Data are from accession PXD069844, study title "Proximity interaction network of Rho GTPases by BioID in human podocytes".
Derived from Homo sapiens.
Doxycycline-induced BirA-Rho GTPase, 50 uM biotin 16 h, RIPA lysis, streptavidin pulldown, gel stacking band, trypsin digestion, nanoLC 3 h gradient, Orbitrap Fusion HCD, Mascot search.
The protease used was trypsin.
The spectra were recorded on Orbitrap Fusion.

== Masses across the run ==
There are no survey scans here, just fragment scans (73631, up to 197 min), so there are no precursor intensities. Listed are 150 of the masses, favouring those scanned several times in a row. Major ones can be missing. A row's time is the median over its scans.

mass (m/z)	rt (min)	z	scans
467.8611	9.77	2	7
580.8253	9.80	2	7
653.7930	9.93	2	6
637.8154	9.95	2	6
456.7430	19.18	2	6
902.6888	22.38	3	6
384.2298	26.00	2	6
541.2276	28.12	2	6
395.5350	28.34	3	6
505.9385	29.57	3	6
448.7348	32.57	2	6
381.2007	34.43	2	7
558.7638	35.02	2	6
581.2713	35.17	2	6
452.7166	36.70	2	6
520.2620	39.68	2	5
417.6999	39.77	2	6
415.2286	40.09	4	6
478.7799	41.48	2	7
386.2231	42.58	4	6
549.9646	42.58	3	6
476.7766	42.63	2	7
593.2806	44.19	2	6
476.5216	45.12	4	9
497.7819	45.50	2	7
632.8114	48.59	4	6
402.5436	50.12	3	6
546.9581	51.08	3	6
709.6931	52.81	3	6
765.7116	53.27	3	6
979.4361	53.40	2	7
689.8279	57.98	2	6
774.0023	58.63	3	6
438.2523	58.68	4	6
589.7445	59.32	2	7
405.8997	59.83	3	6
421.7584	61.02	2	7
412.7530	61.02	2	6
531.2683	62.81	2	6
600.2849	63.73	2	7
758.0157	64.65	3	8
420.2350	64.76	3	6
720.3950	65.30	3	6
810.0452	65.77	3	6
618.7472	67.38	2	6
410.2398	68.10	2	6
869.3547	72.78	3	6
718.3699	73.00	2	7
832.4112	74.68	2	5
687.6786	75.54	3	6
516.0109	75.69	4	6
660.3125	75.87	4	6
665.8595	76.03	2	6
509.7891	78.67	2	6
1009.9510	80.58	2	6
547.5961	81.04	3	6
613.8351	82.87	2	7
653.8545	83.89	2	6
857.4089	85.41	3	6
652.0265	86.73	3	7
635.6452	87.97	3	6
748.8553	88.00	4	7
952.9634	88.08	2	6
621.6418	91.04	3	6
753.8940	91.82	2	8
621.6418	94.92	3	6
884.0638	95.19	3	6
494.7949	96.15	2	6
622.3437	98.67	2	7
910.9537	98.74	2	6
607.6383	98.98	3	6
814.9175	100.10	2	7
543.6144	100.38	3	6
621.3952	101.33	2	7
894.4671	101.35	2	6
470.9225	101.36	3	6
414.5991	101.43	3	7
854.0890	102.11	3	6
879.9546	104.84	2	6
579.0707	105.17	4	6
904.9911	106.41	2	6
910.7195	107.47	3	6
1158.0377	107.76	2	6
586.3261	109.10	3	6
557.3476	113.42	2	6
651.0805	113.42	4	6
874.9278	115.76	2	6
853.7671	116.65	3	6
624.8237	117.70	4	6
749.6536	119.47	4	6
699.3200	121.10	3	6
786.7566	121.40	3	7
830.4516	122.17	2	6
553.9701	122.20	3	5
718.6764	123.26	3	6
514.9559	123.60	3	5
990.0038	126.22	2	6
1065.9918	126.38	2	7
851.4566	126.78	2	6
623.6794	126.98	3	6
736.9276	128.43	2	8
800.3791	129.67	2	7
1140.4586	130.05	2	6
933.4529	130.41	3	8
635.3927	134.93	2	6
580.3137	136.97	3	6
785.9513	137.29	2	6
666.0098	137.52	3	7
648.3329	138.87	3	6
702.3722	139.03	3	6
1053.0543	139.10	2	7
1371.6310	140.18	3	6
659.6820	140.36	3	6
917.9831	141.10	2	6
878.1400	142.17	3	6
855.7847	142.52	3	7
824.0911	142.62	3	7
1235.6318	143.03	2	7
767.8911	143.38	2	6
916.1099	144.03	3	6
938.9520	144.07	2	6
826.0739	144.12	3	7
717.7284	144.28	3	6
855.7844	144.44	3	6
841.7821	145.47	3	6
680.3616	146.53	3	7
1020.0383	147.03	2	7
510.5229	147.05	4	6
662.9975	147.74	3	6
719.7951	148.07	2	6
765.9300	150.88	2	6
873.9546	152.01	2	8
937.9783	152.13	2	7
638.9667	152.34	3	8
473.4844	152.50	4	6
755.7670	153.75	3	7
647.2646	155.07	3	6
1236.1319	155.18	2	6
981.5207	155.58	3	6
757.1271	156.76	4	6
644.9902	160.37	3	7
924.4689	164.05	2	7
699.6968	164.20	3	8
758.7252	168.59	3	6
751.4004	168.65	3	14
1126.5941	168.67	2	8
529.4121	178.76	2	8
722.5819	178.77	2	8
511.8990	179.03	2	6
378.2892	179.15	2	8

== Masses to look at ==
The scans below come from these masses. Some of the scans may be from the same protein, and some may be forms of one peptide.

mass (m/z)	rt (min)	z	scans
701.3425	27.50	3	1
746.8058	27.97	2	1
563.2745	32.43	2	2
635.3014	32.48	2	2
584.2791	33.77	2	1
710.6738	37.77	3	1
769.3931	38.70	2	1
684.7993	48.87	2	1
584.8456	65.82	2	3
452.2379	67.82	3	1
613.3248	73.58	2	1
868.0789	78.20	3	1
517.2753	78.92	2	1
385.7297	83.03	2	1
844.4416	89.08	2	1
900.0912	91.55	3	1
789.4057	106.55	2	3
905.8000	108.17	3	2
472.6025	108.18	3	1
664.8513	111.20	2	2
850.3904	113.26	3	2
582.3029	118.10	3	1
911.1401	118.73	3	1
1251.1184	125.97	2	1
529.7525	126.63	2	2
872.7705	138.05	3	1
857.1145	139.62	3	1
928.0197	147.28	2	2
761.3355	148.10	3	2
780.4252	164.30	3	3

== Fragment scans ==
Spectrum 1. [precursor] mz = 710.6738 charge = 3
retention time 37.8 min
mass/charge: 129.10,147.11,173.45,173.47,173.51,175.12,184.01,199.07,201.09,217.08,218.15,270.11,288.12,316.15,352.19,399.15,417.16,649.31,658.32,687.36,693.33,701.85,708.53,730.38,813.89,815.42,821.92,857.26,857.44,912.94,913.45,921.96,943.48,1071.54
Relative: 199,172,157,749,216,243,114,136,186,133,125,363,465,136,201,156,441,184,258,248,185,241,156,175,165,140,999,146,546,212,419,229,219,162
Proposed sequence: (fo)-TSAEAPSHHLQQQQQQQR [85%]
Labelled peaks: 175.12 y1, 199.07 b2-H2O, 201.09 int AE, 217.08 b2, 270.11 b3-H2O, 288.12 b3, 399.15 b4-H2O, 417.16 b4, 649.31 b12-H2O++, 658.32 b12++, 687.36 y5, 815.42 y6, 821.92 y13++, 857.44 y14++, 912.94 y15-H2O++, 913.45 y15-NH3++, 921.96 y15++, 943.48 y7, 1071.54 y8

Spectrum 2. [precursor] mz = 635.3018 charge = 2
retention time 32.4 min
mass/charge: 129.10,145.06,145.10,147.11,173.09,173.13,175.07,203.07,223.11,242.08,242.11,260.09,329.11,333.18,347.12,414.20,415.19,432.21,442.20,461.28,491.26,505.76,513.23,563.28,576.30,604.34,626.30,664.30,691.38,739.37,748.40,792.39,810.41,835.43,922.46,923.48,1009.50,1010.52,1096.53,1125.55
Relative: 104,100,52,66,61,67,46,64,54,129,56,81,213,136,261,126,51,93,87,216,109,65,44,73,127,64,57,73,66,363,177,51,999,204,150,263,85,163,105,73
Proposed sequence: GSDSIAYDKGEK [99%]
Labelled peaks: 129.10 y1-H2O, 145.06 b2, 147.11 y1, 175.07 int SD-CO, 203.07 int SD, 242.08 b3-H2O, 260.09 b3, 329.11 b4-H2O, 333.18 y3, 347.12 b4, 442.20 b5-H2O, 461.28 y4, 505.76 y9++, 513.23 b6-H2O, 563.28 y10++, 576.30 y5, 626.30 p-H2O++, 739.37 y6, 792.39 y7-H2O, 810.41 y7, 923.48 y8, 1010.52 y9, 1125.55 y10
Probable second peptide in the scan: ATSSSSGSLSATGR (2+, m/z 634.81): 173.09 b2, 491.26 y5, 604.34 y6, 691.38 y7, 748.40 y8, 835.43 y9, 922.46 y10, 1009.50 y11, 1096.53 y12

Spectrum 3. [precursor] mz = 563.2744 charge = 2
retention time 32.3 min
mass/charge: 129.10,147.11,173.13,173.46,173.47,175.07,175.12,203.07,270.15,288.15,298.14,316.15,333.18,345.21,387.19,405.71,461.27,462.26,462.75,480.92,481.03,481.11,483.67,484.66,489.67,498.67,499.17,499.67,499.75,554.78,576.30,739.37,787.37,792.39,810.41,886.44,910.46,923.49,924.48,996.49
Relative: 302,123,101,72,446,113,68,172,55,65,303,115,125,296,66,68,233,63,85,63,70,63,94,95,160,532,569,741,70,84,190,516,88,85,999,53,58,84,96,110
Against scan 2, the neutral mass is about 144.05 Da lighter. Shared peaks include scan 2's y1, y3, y4, y5, y6, y7 and y8. Shifted by that mass: scan 2's b4 to 203.07 (b2 here).
Proposed sequence: DSIAYDKGEK [99%]
Labelled peaks: 129.10 y1-H2O, 147.11 y1, 175.07 a2, 203.07 b2, 288.15 a3, 298.14 b3-H2O, 316.15 b3, 333.18 y3, 387.19 b4, 405.71 y7++, 461.27 y4, 576.30 y5, 739.37 y6, 792.39 y7-H2O, 810.41 y7, 923.49 y8, 924.48 y8 M+1

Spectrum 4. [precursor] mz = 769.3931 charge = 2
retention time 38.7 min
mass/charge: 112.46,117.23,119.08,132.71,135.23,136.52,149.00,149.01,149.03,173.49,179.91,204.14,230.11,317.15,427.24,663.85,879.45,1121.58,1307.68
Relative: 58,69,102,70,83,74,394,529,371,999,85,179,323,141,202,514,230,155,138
Proposed sequence: TQSVEITKTDTEGK at M+1 [90%]
Labelled peaks: 204.14 y2, 230.11 b2, 317.15 b3, 879.45 y8, 1121.58 y10, 1307.68 y12

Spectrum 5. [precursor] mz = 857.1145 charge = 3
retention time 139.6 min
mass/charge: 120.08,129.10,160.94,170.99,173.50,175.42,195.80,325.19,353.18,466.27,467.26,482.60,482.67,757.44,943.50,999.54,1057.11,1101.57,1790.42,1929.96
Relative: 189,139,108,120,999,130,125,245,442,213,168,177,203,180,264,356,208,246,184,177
Proposed sequence: no confident match

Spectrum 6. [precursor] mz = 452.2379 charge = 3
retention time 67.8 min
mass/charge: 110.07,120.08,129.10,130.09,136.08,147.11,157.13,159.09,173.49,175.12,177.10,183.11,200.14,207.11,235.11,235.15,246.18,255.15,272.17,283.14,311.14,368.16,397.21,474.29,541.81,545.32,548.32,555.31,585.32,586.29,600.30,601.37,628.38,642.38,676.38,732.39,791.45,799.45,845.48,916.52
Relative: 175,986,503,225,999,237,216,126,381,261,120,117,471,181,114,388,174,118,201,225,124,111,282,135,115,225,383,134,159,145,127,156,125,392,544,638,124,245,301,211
Proposed sequence: AGFYALGEGDKVK [90%]
Labelled peaks: 120.08 imm(F), 129.10 y1-H2O, 130.09 y1-NH3, 136.08 imm(Y), 147.11 y1, 246.18 y2, 368.16 int GFY, 732.39 y7, 845.48 y8, 916.52 y9

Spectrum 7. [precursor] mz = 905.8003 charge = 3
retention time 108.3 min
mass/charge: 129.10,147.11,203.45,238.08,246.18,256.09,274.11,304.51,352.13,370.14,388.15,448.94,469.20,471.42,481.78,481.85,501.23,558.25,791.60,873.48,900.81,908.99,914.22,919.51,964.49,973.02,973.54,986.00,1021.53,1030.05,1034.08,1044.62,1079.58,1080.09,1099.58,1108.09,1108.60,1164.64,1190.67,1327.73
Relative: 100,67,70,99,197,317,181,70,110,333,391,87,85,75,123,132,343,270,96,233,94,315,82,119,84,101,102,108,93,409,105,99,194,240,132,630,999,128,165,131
Proposed sequence: (fo)-GSTNLGVNQAGFTLHSAIYAARPDVK [85%]
Labelled peaks: 129.10 y1-H2O, 147.11 y1, 246.18 y2, 256.09 b3-H2O, 274.11 b3, 370.14 b4-H2O, 388.15 b4, 501.23 b5, 558.25 b6, 873.48 y16++, 908.99 y17++, 919.51 y8, 964.49 y18-NH3++, 973.02 y18++, 1021.53 y19-NH3++, 1030.05 y19++, 1079.58 y20++, 1099.58 y21-NH3++, 1108.09 y21++, 1108.60 y21++ M+1, 1164.64 y22++, 1190.67 y11, 1327.73 y12

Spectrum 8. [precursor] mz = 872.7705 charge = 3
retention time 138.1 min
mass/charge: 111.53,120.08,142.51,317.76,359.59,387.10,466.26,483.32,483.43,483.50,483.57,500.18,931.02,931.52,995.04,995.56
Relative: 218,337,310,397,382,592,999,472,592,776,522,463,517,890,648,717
Proposed sequence: (pyro)-QC(cm)NLQQFIQQTGAALPPPPRPDR [60%]
Labelled peaks: 120.08 imm(F), 387.10 b3, 466.26 y8++, 500.18 b4, 931.02 y17++, 931.52 y8, 995.04 y18++

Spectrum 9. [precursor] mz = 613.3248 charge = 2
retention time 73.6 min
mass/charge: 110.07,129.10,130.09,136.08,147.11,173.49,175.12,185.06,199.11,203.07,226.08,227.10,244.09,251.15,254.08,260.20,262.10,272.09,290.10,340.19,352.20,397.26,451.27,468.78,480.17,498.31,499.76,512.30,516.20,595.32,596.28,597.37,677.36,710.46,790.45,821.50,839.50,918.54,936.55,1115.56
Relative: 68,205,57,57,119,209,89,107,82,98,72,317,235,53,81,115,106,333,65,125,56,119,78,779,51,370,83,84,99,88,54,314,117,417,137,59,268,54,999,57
Proposed sequence: (fo)-SSSPELVTHLK [85%]
Labelled peaks: 110.07 imm(H), 129.10 y1-H2O, 130.09 y1-NH3, 147.11 y1, 185.06 b2-H2O, 199.11 int PE-CO, 203.07 b2, 227.10 int PE, 251.15 int HL, 260.20 y2, 262.10 a3, 272.09 b3-H2O, 290.10 b3, 340.19 int PEL, 352.20 int THL, 397.26 y3, 451.27 int LVTH, 468.78 y8++, 498.31 y4, 512.30 y9++, 516.20 b5, 597.37 y5, 677.36 int PELVTH, 710.46 y6, 821.50 y7-H2O, 839.50 y7, 918.54 y8-H2O, 936.55 y8

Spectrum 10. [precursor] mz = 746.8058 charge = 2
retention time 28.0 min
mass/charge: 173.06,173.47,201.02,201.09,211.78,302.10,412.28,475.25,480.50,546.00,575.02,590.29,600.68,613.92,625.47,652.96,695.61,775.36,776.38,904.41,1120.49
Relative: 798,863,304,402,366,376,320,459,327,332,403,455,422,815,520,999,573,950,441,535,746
Proposed sequence: GDEASEEGQN(deam)GSSPK [90%]
Labelled peaks: 173.06 b2, 302.10 b3, 475.25 y5, 590.29 y6, 775.36 y8, 904.41 y9, 1120.49 y11

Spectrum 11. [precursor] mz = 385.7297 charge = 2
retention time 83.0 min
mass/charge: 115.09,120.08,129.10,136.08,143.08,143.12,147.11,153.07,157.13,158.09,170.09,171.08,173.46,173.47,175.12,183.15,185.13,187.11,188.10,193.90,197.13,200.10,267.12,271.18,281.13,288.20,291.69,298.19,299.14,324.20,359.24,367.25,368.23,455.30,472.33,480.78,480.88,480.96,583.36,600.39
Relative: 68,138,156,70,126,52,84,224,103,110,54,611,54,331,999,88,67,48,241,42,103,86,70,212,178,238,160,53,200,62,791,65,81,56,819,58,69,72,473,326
Proposed sequence: SNPIALR [90%]
Labelled peaks: 157.13 int IA-CO, 158.09 y1-NH3, 175.12 y1, 185.13 int IA, 271.18 y2-NH3, 281.13 b3-H2O, 288.20 y2, 299.14 b3, 359.24 y3, 455.30 y4-NH3, 472.33 y4

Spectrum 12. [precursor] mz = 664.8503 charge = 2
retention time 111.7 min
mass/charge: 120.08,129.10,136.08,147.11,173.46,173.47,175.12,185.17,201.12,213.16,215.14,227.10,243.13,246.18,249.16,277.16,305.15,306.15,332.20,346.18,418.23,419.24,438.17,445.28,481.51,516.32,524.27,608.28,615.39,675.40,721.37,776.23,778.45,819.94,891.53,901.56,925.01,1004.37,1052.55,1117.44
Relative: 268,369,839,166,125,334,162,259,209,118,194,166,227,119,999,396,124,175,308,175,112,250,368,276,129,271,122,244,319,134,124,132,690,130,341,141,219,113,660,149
Proposed sequence: LYC(cm)IYVAIGQK [99%]
Labelled peaks: 129.10 y1-H2O, 136.08 imm(Y), 147.11 y1, 249.16 a2, 277.16 b2, 332.20 y3, 438.17 b3, 445.28 y4, 516.32 y5, 615.39 y6, 778.45 y7, 891.53 y8, 1052.55 y9

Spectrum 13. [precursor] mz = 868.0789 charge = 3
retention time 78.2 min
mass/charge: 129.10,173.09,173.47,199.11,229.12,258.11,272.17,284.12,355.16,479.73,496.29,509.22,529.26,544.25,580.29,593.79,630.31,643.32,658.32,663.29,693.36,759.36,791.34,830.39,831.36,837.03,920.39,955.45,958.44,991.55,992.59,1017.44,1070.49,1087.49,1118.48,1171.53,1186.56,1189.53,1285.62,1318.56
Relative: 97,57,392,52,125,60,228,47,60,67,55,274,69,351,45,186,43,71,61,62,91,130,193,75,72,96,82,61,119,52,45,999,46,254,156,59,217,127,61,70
Proposed sequence: AIGSASEGAQSSLQEVY(ph)HKSMTLK [55%]
Labelled peaks: 129.10 y1-H2O, 544.25 y8++, 593.79 y9++, 658.32 y10++, 1070.49 y8-NH3, 1087.49 y8, 1186.56 y9

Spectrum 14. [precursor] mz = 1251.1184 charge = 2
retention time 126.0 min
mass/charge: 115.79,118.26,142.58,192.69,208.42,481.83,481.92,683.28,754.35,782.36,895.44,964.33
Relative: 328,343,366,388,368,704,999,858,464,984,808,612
Proposed sequence: unknown

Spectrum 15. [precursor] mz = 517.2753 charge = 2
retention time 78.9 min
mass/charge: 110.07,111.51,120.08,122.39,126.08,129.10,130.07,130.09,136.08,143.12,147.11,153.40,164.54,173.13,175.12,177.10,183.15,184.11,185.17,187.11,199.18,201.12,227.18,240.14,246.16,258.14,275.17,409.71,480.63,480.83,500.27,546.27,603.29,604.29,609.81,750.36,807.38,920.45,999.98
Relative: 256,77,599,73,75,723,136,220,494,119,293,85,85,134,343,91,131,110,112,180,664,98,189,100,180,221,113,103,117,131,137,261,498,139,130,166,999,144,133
Proposed sequence: LLGFGGGGEAR [99%]
Labelled peaks: 120.08 imm(F), 175.12 y1, 199.18 a2, 227.18 b2, 246.16 y2, 546.27 y6, 603.29 y7, 750.36 y8, 807.38 y9, 920.45 y10

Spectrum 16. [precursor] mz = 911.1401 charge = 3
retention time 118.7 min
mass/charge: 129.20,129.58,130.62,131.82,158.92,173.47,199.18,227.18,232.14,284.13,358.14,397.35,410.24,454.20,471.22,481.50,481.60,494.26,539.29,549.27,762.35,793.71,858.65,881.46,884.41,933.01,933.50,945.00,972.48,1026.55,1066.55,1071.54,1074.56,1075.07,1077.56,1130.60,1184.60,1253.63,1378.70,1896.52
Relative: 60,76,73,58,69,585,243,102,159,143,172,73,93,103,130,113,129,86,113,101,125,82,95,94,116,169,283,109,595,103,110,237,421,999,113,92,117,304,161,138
Proposed sequence: ILGGNEPGEPIYIGHIVPLGAADTDGR [90%]
Labelled peaks: 199.18 a2, 227.18 b2, 232.14 y2, 284.13 int EPG, 358.14 int GGNE, 410.24 int PLGAA, 494.26 int PGEPI, 762.35 y8, 933.01 y18++, 933.50 y18++ M+1, 972.48 y10, 1071.54 y11, 1074.56 y21++, 1075.07 y21++ M+1, 1077.56 b11, 1184.60 b24-NH3++, 1378.70 y14

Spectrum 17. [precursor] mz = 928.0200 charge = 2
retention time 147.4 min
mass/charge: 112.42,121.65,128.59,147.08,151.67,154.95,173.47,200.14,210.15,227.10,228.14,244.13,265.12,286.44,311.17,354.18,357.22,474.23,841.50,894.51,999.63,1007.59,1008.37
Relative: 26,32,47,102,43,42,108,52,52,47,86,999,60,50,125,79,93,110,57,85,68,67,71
Proposed sequence: NITYLPAGQSVLLQLPQ [90%]
Labelled peaks: 147.08 y1, 200.14 a2, 227.10 y2-NH3, 228.14 b2, 244.13 y2, 265.12 int TY, 311.17 b3-H2O, 357.22 y3, 474.23 b4-H2O, 1007.59 y9-H2O

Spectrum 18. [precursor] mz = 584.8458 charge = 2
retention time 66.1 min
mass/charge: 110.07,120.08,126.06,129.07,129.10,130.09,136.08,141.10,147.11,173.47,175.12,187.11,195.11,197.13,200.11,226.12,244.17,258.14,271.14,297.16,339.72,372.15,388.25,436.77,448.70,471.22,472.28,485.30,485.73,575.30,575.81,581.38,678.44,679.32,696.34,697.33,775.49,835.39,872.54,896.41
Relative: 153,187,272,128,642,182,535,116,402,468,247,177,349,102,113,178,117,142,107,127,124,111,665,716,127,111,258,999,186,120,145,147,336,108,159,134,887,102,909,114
Proposed sequence: GAAPPPPPPVIR [99%]
Labelled peaks: 129.07 b2, 175.12 y1, 195.11 int PP, 197.13 int PV, 200.11 b3, 297.16 b4, 339.72 y6++, 388.25 y7++, 436.77 y8++, 485.30 y9++, 581.38 y5, 678.44 y6, 775.49 y7, 872.54 y8

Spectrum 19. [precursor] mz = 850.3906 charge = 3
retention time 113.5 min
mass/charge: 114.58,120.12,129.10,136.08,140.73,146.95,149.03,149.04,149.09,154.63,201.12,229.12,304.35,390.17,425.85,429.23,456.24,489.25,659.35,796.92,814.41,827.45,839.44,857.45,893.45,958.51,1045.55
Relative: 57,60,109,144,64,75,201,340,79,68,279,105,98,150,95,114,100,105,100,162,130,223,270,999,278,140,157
Proposed sequence: no confident match

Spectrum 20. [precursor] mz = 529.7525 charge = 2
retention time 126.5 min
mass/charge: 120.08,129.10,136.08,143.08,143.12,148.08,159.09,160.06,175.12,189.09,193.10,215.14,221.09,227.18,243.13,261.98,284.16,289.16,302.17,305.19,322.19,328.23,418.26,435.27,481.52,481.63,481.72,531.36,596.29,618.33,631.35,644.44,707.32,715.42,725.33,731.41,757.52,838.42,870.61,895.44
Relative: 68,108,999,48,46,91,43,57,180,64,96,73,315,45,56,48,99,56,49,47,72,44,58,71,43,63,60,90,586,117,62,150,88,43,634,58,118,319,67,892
Proposed sequence: YGLEC(cm)LFR [99%]
Labelled peaks: 120.08 imm(F), 136.08 imm(Y), 175.12 y1, 193.10 a2, 215.14 int LE-CO, 221.09 b2, 243.13 int LE, 322.19 y2, 435.27 y3, 596.29 y4, 707.32 y5-H2O, 725.33 y5, 838.42 y6, 895.44 y7
Probable second peptide in the scan: STLLLLLTGK (2+, m/z 529.84): 189.09 b2, 302.17 b3, 531.36 y5, 644.44 y6, 757.52 y7, 870.61 y8

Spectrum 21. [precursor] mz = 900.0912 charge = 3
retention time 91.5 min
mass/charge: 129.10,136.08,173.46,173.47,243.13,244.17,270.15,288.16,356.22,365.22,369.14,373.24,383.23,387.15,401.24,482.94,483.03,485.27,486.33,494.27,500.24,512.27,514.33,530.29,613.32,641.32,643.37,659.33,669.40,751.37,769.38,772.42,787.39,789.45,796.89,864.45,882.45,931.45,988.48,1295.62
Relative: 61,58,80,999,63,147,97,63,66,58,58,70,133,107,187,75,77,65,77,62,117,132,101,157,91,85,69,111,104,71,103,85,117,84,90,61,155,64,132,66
Proposed sequence: TASISSSPSEGTPTVGSYGC(cm)TPQSLPK at M+1 [60%]
Labelled peaks: 129.10 y1-H2O, 136.08 imm(Y), 244.17 y2, 669.40 y6, 796.89 y15++, 988.48 y9

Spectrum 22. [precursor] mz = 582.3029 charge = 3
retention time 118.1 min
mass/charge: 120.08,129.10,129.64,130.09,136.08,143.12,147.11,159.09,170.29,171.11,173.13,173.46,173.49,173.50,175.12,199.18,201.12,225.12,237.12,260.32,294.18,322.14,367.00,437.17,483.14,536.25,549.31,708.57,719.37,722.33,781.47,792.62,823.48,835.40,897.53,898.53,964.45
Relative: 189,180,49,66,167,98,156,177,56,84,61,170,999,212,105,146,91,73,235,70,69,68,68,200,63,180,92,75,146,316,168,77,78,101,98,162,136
Proposed sequence: LIQQVAQEIWVC(cm)EK [90%]
Labelled peaks: 129.10 y1-H2O, 130.09 y1-NH3, 147.11 y1, 159.09 imm(W), 199.18 a2, 437.17 y3, 536.25 y4, 722.33 y5, 781.47 b7, 835.40 y6, 964.45 y7

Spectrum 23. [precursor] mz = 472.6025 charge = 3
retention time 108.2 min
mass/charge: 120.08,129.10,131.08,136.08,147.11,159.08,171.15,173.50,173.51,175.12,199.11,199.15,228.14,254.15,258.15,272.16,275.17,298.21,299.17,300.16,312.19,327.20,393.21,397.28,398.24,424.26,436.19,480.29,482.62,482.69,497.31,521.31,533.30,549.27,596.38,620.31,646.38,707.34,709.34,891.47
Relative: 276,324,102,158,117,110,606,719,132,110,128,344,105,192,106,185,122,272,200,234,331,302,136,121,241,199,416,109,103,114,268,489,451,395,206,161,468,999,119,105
Proposed sequence: VVVVQAISALC(cm)QK [99%]
Labelled peaks: 129.10 y1-H2O, 147.11 y1, 171.15 a2, 199.15 b2, 254.15 int AIS-H2O, 258.15 y2-NH3, 272.16 int AIS, 275.17 y2, 298.21 b3, 299.17 int VQA, 327.20 int VVQ, 397.28 b4, 398.24 int VVQA, 436.19 y3, 549.27 y4, 596.38 b6, 620.31 y5, 707.34 y6, 891.47 y8

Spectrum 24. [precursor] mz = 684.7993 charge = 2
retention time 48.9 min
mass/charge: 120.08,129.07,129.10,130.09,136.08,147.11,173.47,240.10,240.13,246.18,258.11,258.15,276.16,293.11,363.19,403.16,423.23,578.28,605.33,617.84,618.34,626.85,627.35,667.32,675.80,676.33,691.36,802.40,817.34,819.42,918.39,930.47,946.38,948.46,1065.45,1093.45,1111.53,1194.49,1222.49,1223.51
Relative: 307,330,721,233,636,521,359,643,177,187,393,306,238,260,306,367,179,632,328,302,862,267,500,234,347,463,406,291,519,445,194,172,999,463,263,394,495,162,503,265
Proposed sequence: unidentified

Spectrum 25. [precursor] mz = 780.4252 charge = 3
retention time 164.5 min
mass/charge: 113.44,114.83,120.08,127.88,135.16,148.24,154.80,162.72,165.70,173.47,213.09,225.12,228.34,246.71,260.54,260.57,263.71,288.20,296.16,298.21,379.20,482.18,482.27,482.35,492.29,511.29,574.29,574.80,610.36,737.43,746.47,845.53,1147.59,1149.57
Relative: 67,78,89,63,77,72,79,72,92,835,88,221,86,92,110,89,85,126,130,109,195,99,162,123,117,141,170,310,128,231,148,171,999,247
Proposed sequence: (fo)-VPATLQVLQTLPEENYQVLR [40%]
Labelled peaks: 225.12 b2, 288.20 y2, 296.16 b3, 379.20 b4-H2O, 492.29 b5-H2O, 511.29 int PATLQ, 574.29 y9++, 610.36 int PATLQV, 737.43 b7, 1147.59 y9

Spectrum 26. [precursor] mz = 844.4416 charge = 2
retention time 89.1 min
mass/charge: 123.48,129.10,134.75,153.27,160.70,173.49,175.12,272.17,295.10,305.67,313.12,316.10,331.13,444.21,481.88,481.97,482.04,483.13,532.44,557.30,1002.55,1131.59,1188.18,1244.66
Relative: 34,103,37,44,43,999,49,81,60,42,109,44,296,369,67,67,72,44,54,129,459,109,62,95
Proposed sequence: (fo)-SSQLLEPAVEETTKK [35%]
Labelled peaks: 129.10 y1-H2O, 313.12 b3-H2O, 331.13 b3, 444.21 b4, 557.30 b5, 1002.55 y9, 1131.59 y10

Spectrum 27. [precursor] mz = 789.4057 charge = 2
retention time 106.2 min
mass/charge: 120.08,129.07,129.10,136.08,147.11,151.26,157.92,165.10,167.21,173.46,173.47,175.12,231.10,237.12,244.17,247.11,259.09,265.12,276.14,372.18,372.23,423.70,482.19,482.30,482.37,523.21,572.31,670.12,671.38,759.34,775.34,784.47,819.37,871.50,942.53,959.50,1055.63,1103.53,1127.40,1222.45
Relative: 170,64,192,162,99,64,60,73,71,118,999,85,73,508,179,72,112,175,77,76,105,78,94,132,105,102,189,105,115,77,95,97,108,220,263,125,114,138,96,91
Proposed sequence: TYEEIASLVAEQPK [99%]
Labelled peaks: 129.10 y1-H2O, 136.08 imm(Y), 147.11 y1, 231.10 int EE-CO, 237.12 a2, 244.17 y2, 247.11 b2-H2O, 259.09 int EE, 265.12 b2, 372.18 int EEI, 372.23 y3, 523.21 b4, 572.31 y5, 671.38 y6, 784.47 y7, 871.50 y8, 942.53 y9, 1055.63 y10

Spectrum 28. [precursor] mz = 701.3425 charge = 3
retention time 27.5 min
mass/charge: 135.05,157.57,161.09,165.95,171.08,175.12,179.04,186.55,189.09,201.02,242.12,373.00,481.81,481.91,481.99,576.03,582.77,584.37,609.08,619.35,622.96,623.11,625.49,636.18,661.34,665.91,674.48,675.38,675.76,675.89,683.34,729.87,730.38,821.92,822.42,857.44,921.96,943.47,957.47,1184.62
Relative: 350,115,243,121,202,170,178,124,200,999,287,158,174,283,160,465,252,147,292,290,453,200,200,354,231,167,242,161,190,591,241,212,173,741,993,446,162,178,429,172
Relative to scan 1, the neutral mass is about 27.99 Da lighter. Recurring here: that scan's y1, y7, y13++, y14++ and y15++. Shifted by that mass: that scan's b2 to 189.09.
Proposed sequence: TSAEAPSHHLQQQQQQQR [99%]
Labelled peaks: 161.09 a2, 171.08 b2-H2O, 175.12 y1, 189.09 b2, 242.12 b3-H2O, 661.34 y10++, 729.87 y11++, 821.92 y13++, 822.42 y13++ M+1, 857.44 y14++, 921.96 y15++, 943.47 y7, 957.47 y16++, 1184.62 y9

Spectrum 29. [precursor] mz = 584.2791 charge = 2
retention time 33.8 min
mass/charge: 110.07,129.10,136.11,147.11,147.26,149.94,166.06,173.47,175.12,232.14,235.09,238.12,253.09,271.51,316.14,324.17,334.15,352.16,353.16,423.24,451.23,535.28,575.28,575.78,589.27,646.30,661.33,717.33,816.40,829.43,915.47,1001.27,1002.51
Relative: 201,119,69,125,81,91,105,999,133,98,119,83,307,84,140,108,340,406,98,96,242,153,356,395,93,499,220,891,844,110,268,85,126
Proposed sequence: (fo)-HSVVAGGGGGEGR [90%]
Labelled peaks: 110.07 imm(H), 166.06 b1, 175.12 y1, 232.14 y2, 235.09 b2-H2O, 253.09 b2, 324.17 a3, 334.15 b3-H2O, 352.16 b3, 423.24 a4, 451.23 b4, 575.28 p-H2O++, 575.78 p-H2O++ M+1, 589.27 y7, 646.30 y8, 717.33 y9, 816.40 y10, 915.47 y11, 1002.51 y12

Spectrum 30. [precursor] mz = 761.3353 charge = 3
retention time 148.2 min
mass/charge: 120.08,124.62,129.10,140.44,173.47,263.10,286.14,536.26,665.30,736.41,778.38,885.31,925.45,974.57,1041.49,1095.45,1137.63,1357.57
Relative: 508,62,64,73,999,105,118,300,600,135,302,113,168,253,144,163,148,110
Proposed sequence: ETEDGHESPLFDFIESC(cm)LR [90%]
Labelled peaks: 120.08 imm(F), 263.10 int FD, 536.26 y4, 665.30 y5, 778.38 y6, 885.31 b8, 925.45 y7, 1095.45 b10, 1357.57 b12

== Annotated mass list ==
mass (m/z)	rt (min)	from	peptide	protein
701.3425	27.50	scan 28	TSAEAPSHHLQQQQQQQR	TBC1D5
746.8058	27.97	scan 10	GDEASEEGQN(deam)GSSPK	ADD1
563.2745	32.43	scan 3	DSIAYDKGEK	ADD1
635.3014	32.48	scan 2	GSDSIAYDKGEK	ADD1
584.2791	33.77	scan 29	(fo)-HSVVAGGGGGEGR	LARP1
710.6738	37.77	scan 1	(fo)-TSAEAPSHHLQQQQQQQR	TBC1D5
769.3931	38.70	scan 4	TQSVEITKTDTEGK at M+1	CD2AP
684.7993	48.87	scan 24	not assigned	-
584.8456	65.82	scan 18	GAAPPPPPPVIR	WIPF2
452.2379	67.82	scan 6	AGFYALGEGDKVK	XIAP
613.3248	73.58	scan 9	(fo)-SSSPELVTHLK	ARHGAP1
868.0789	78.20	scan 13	AIGSASEGAQSSLQEVY(ph)HKSMTLK (uncertain)	PSMA5, if the peptide is right
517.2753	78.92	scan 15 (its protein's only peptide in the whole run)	LLGFGGGGEAR	OXR1 (rests on one peptide)
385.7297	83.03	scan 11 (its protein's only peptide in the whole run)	SNPIALR	UNC5D (rests on one peptide)
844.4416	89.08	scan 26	(fo)-SSQLLEPAVEETTKK (only a guess)	AHCTF1, if the peptide is right
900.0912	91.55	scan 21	TASISSSPSEGTPTVGSYGC(cm)TPQSLPK at M+1 (uncertain)	LARP1, if the peptide is right
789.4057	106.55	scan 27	TYEEIASLVAEQPK	SNX9
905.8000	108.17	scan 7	(fo)-GSTNLGVNQAGFTLHSAIYAARPDVK	ADD1
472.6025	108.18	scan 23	VVVVQAISALC(cm)QK	COPG2 (or a close relative)
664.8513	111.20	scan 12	LYC(cm)IYVAIGQK	ATP5F1A
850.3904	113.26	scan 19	not assigned	-
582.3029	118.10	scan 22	LIQQVAQEIWVC(cm)EK	ABCF2
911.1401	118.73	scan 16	ILGGNEPGEPIYIGHIVPLGAADTDGR	MAGI1
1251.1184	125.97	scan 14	not assigned	-
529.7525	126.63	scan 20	YGLEC(cm)LFR	LARP1 (or a close relative)
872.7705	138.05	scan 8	(pyro)-QC(cm)NLQQFIQQTGAALPPPPRPDR (uncertain)	RASSF7, if the peptide is right
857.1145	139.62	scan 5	not assigned	-
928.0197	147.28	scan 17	NITYLPAGQSVLLQLPQ	PHB1
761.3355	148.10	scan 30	ETEDGHESPLFDFIESC(cm)LR	COPG2
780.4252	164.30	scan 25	(fo)-VPATLQVLQTLPEENYQVLR (only a guess)	ARHGAP1, if the peptide is right

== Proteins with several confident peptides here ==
- Scans 2, 3, 7 and 10: 4 peptides of Alpha-adducin (ADD1, P35611). These scans cover residues 132-143, 210-235 and 453-467 of its 737 residues.
- Scans 20 and 29: 2 peptides of La-related protein 1 (LARP1, Q6PKG0). These scans cover residues 949-956 and 1039-1051 of its 1096 residues. 1 of the peptides could also come from a close relative. Scan 21 may belong here too.
- Scans 23 and 30: 2 peptides of Coatomer subunit gamma-2 (COPG2, Q9UBF2). These scans cover residues 242-260 and 377-389 of its 871 residues. 1 of the peptides could also come from a close relative.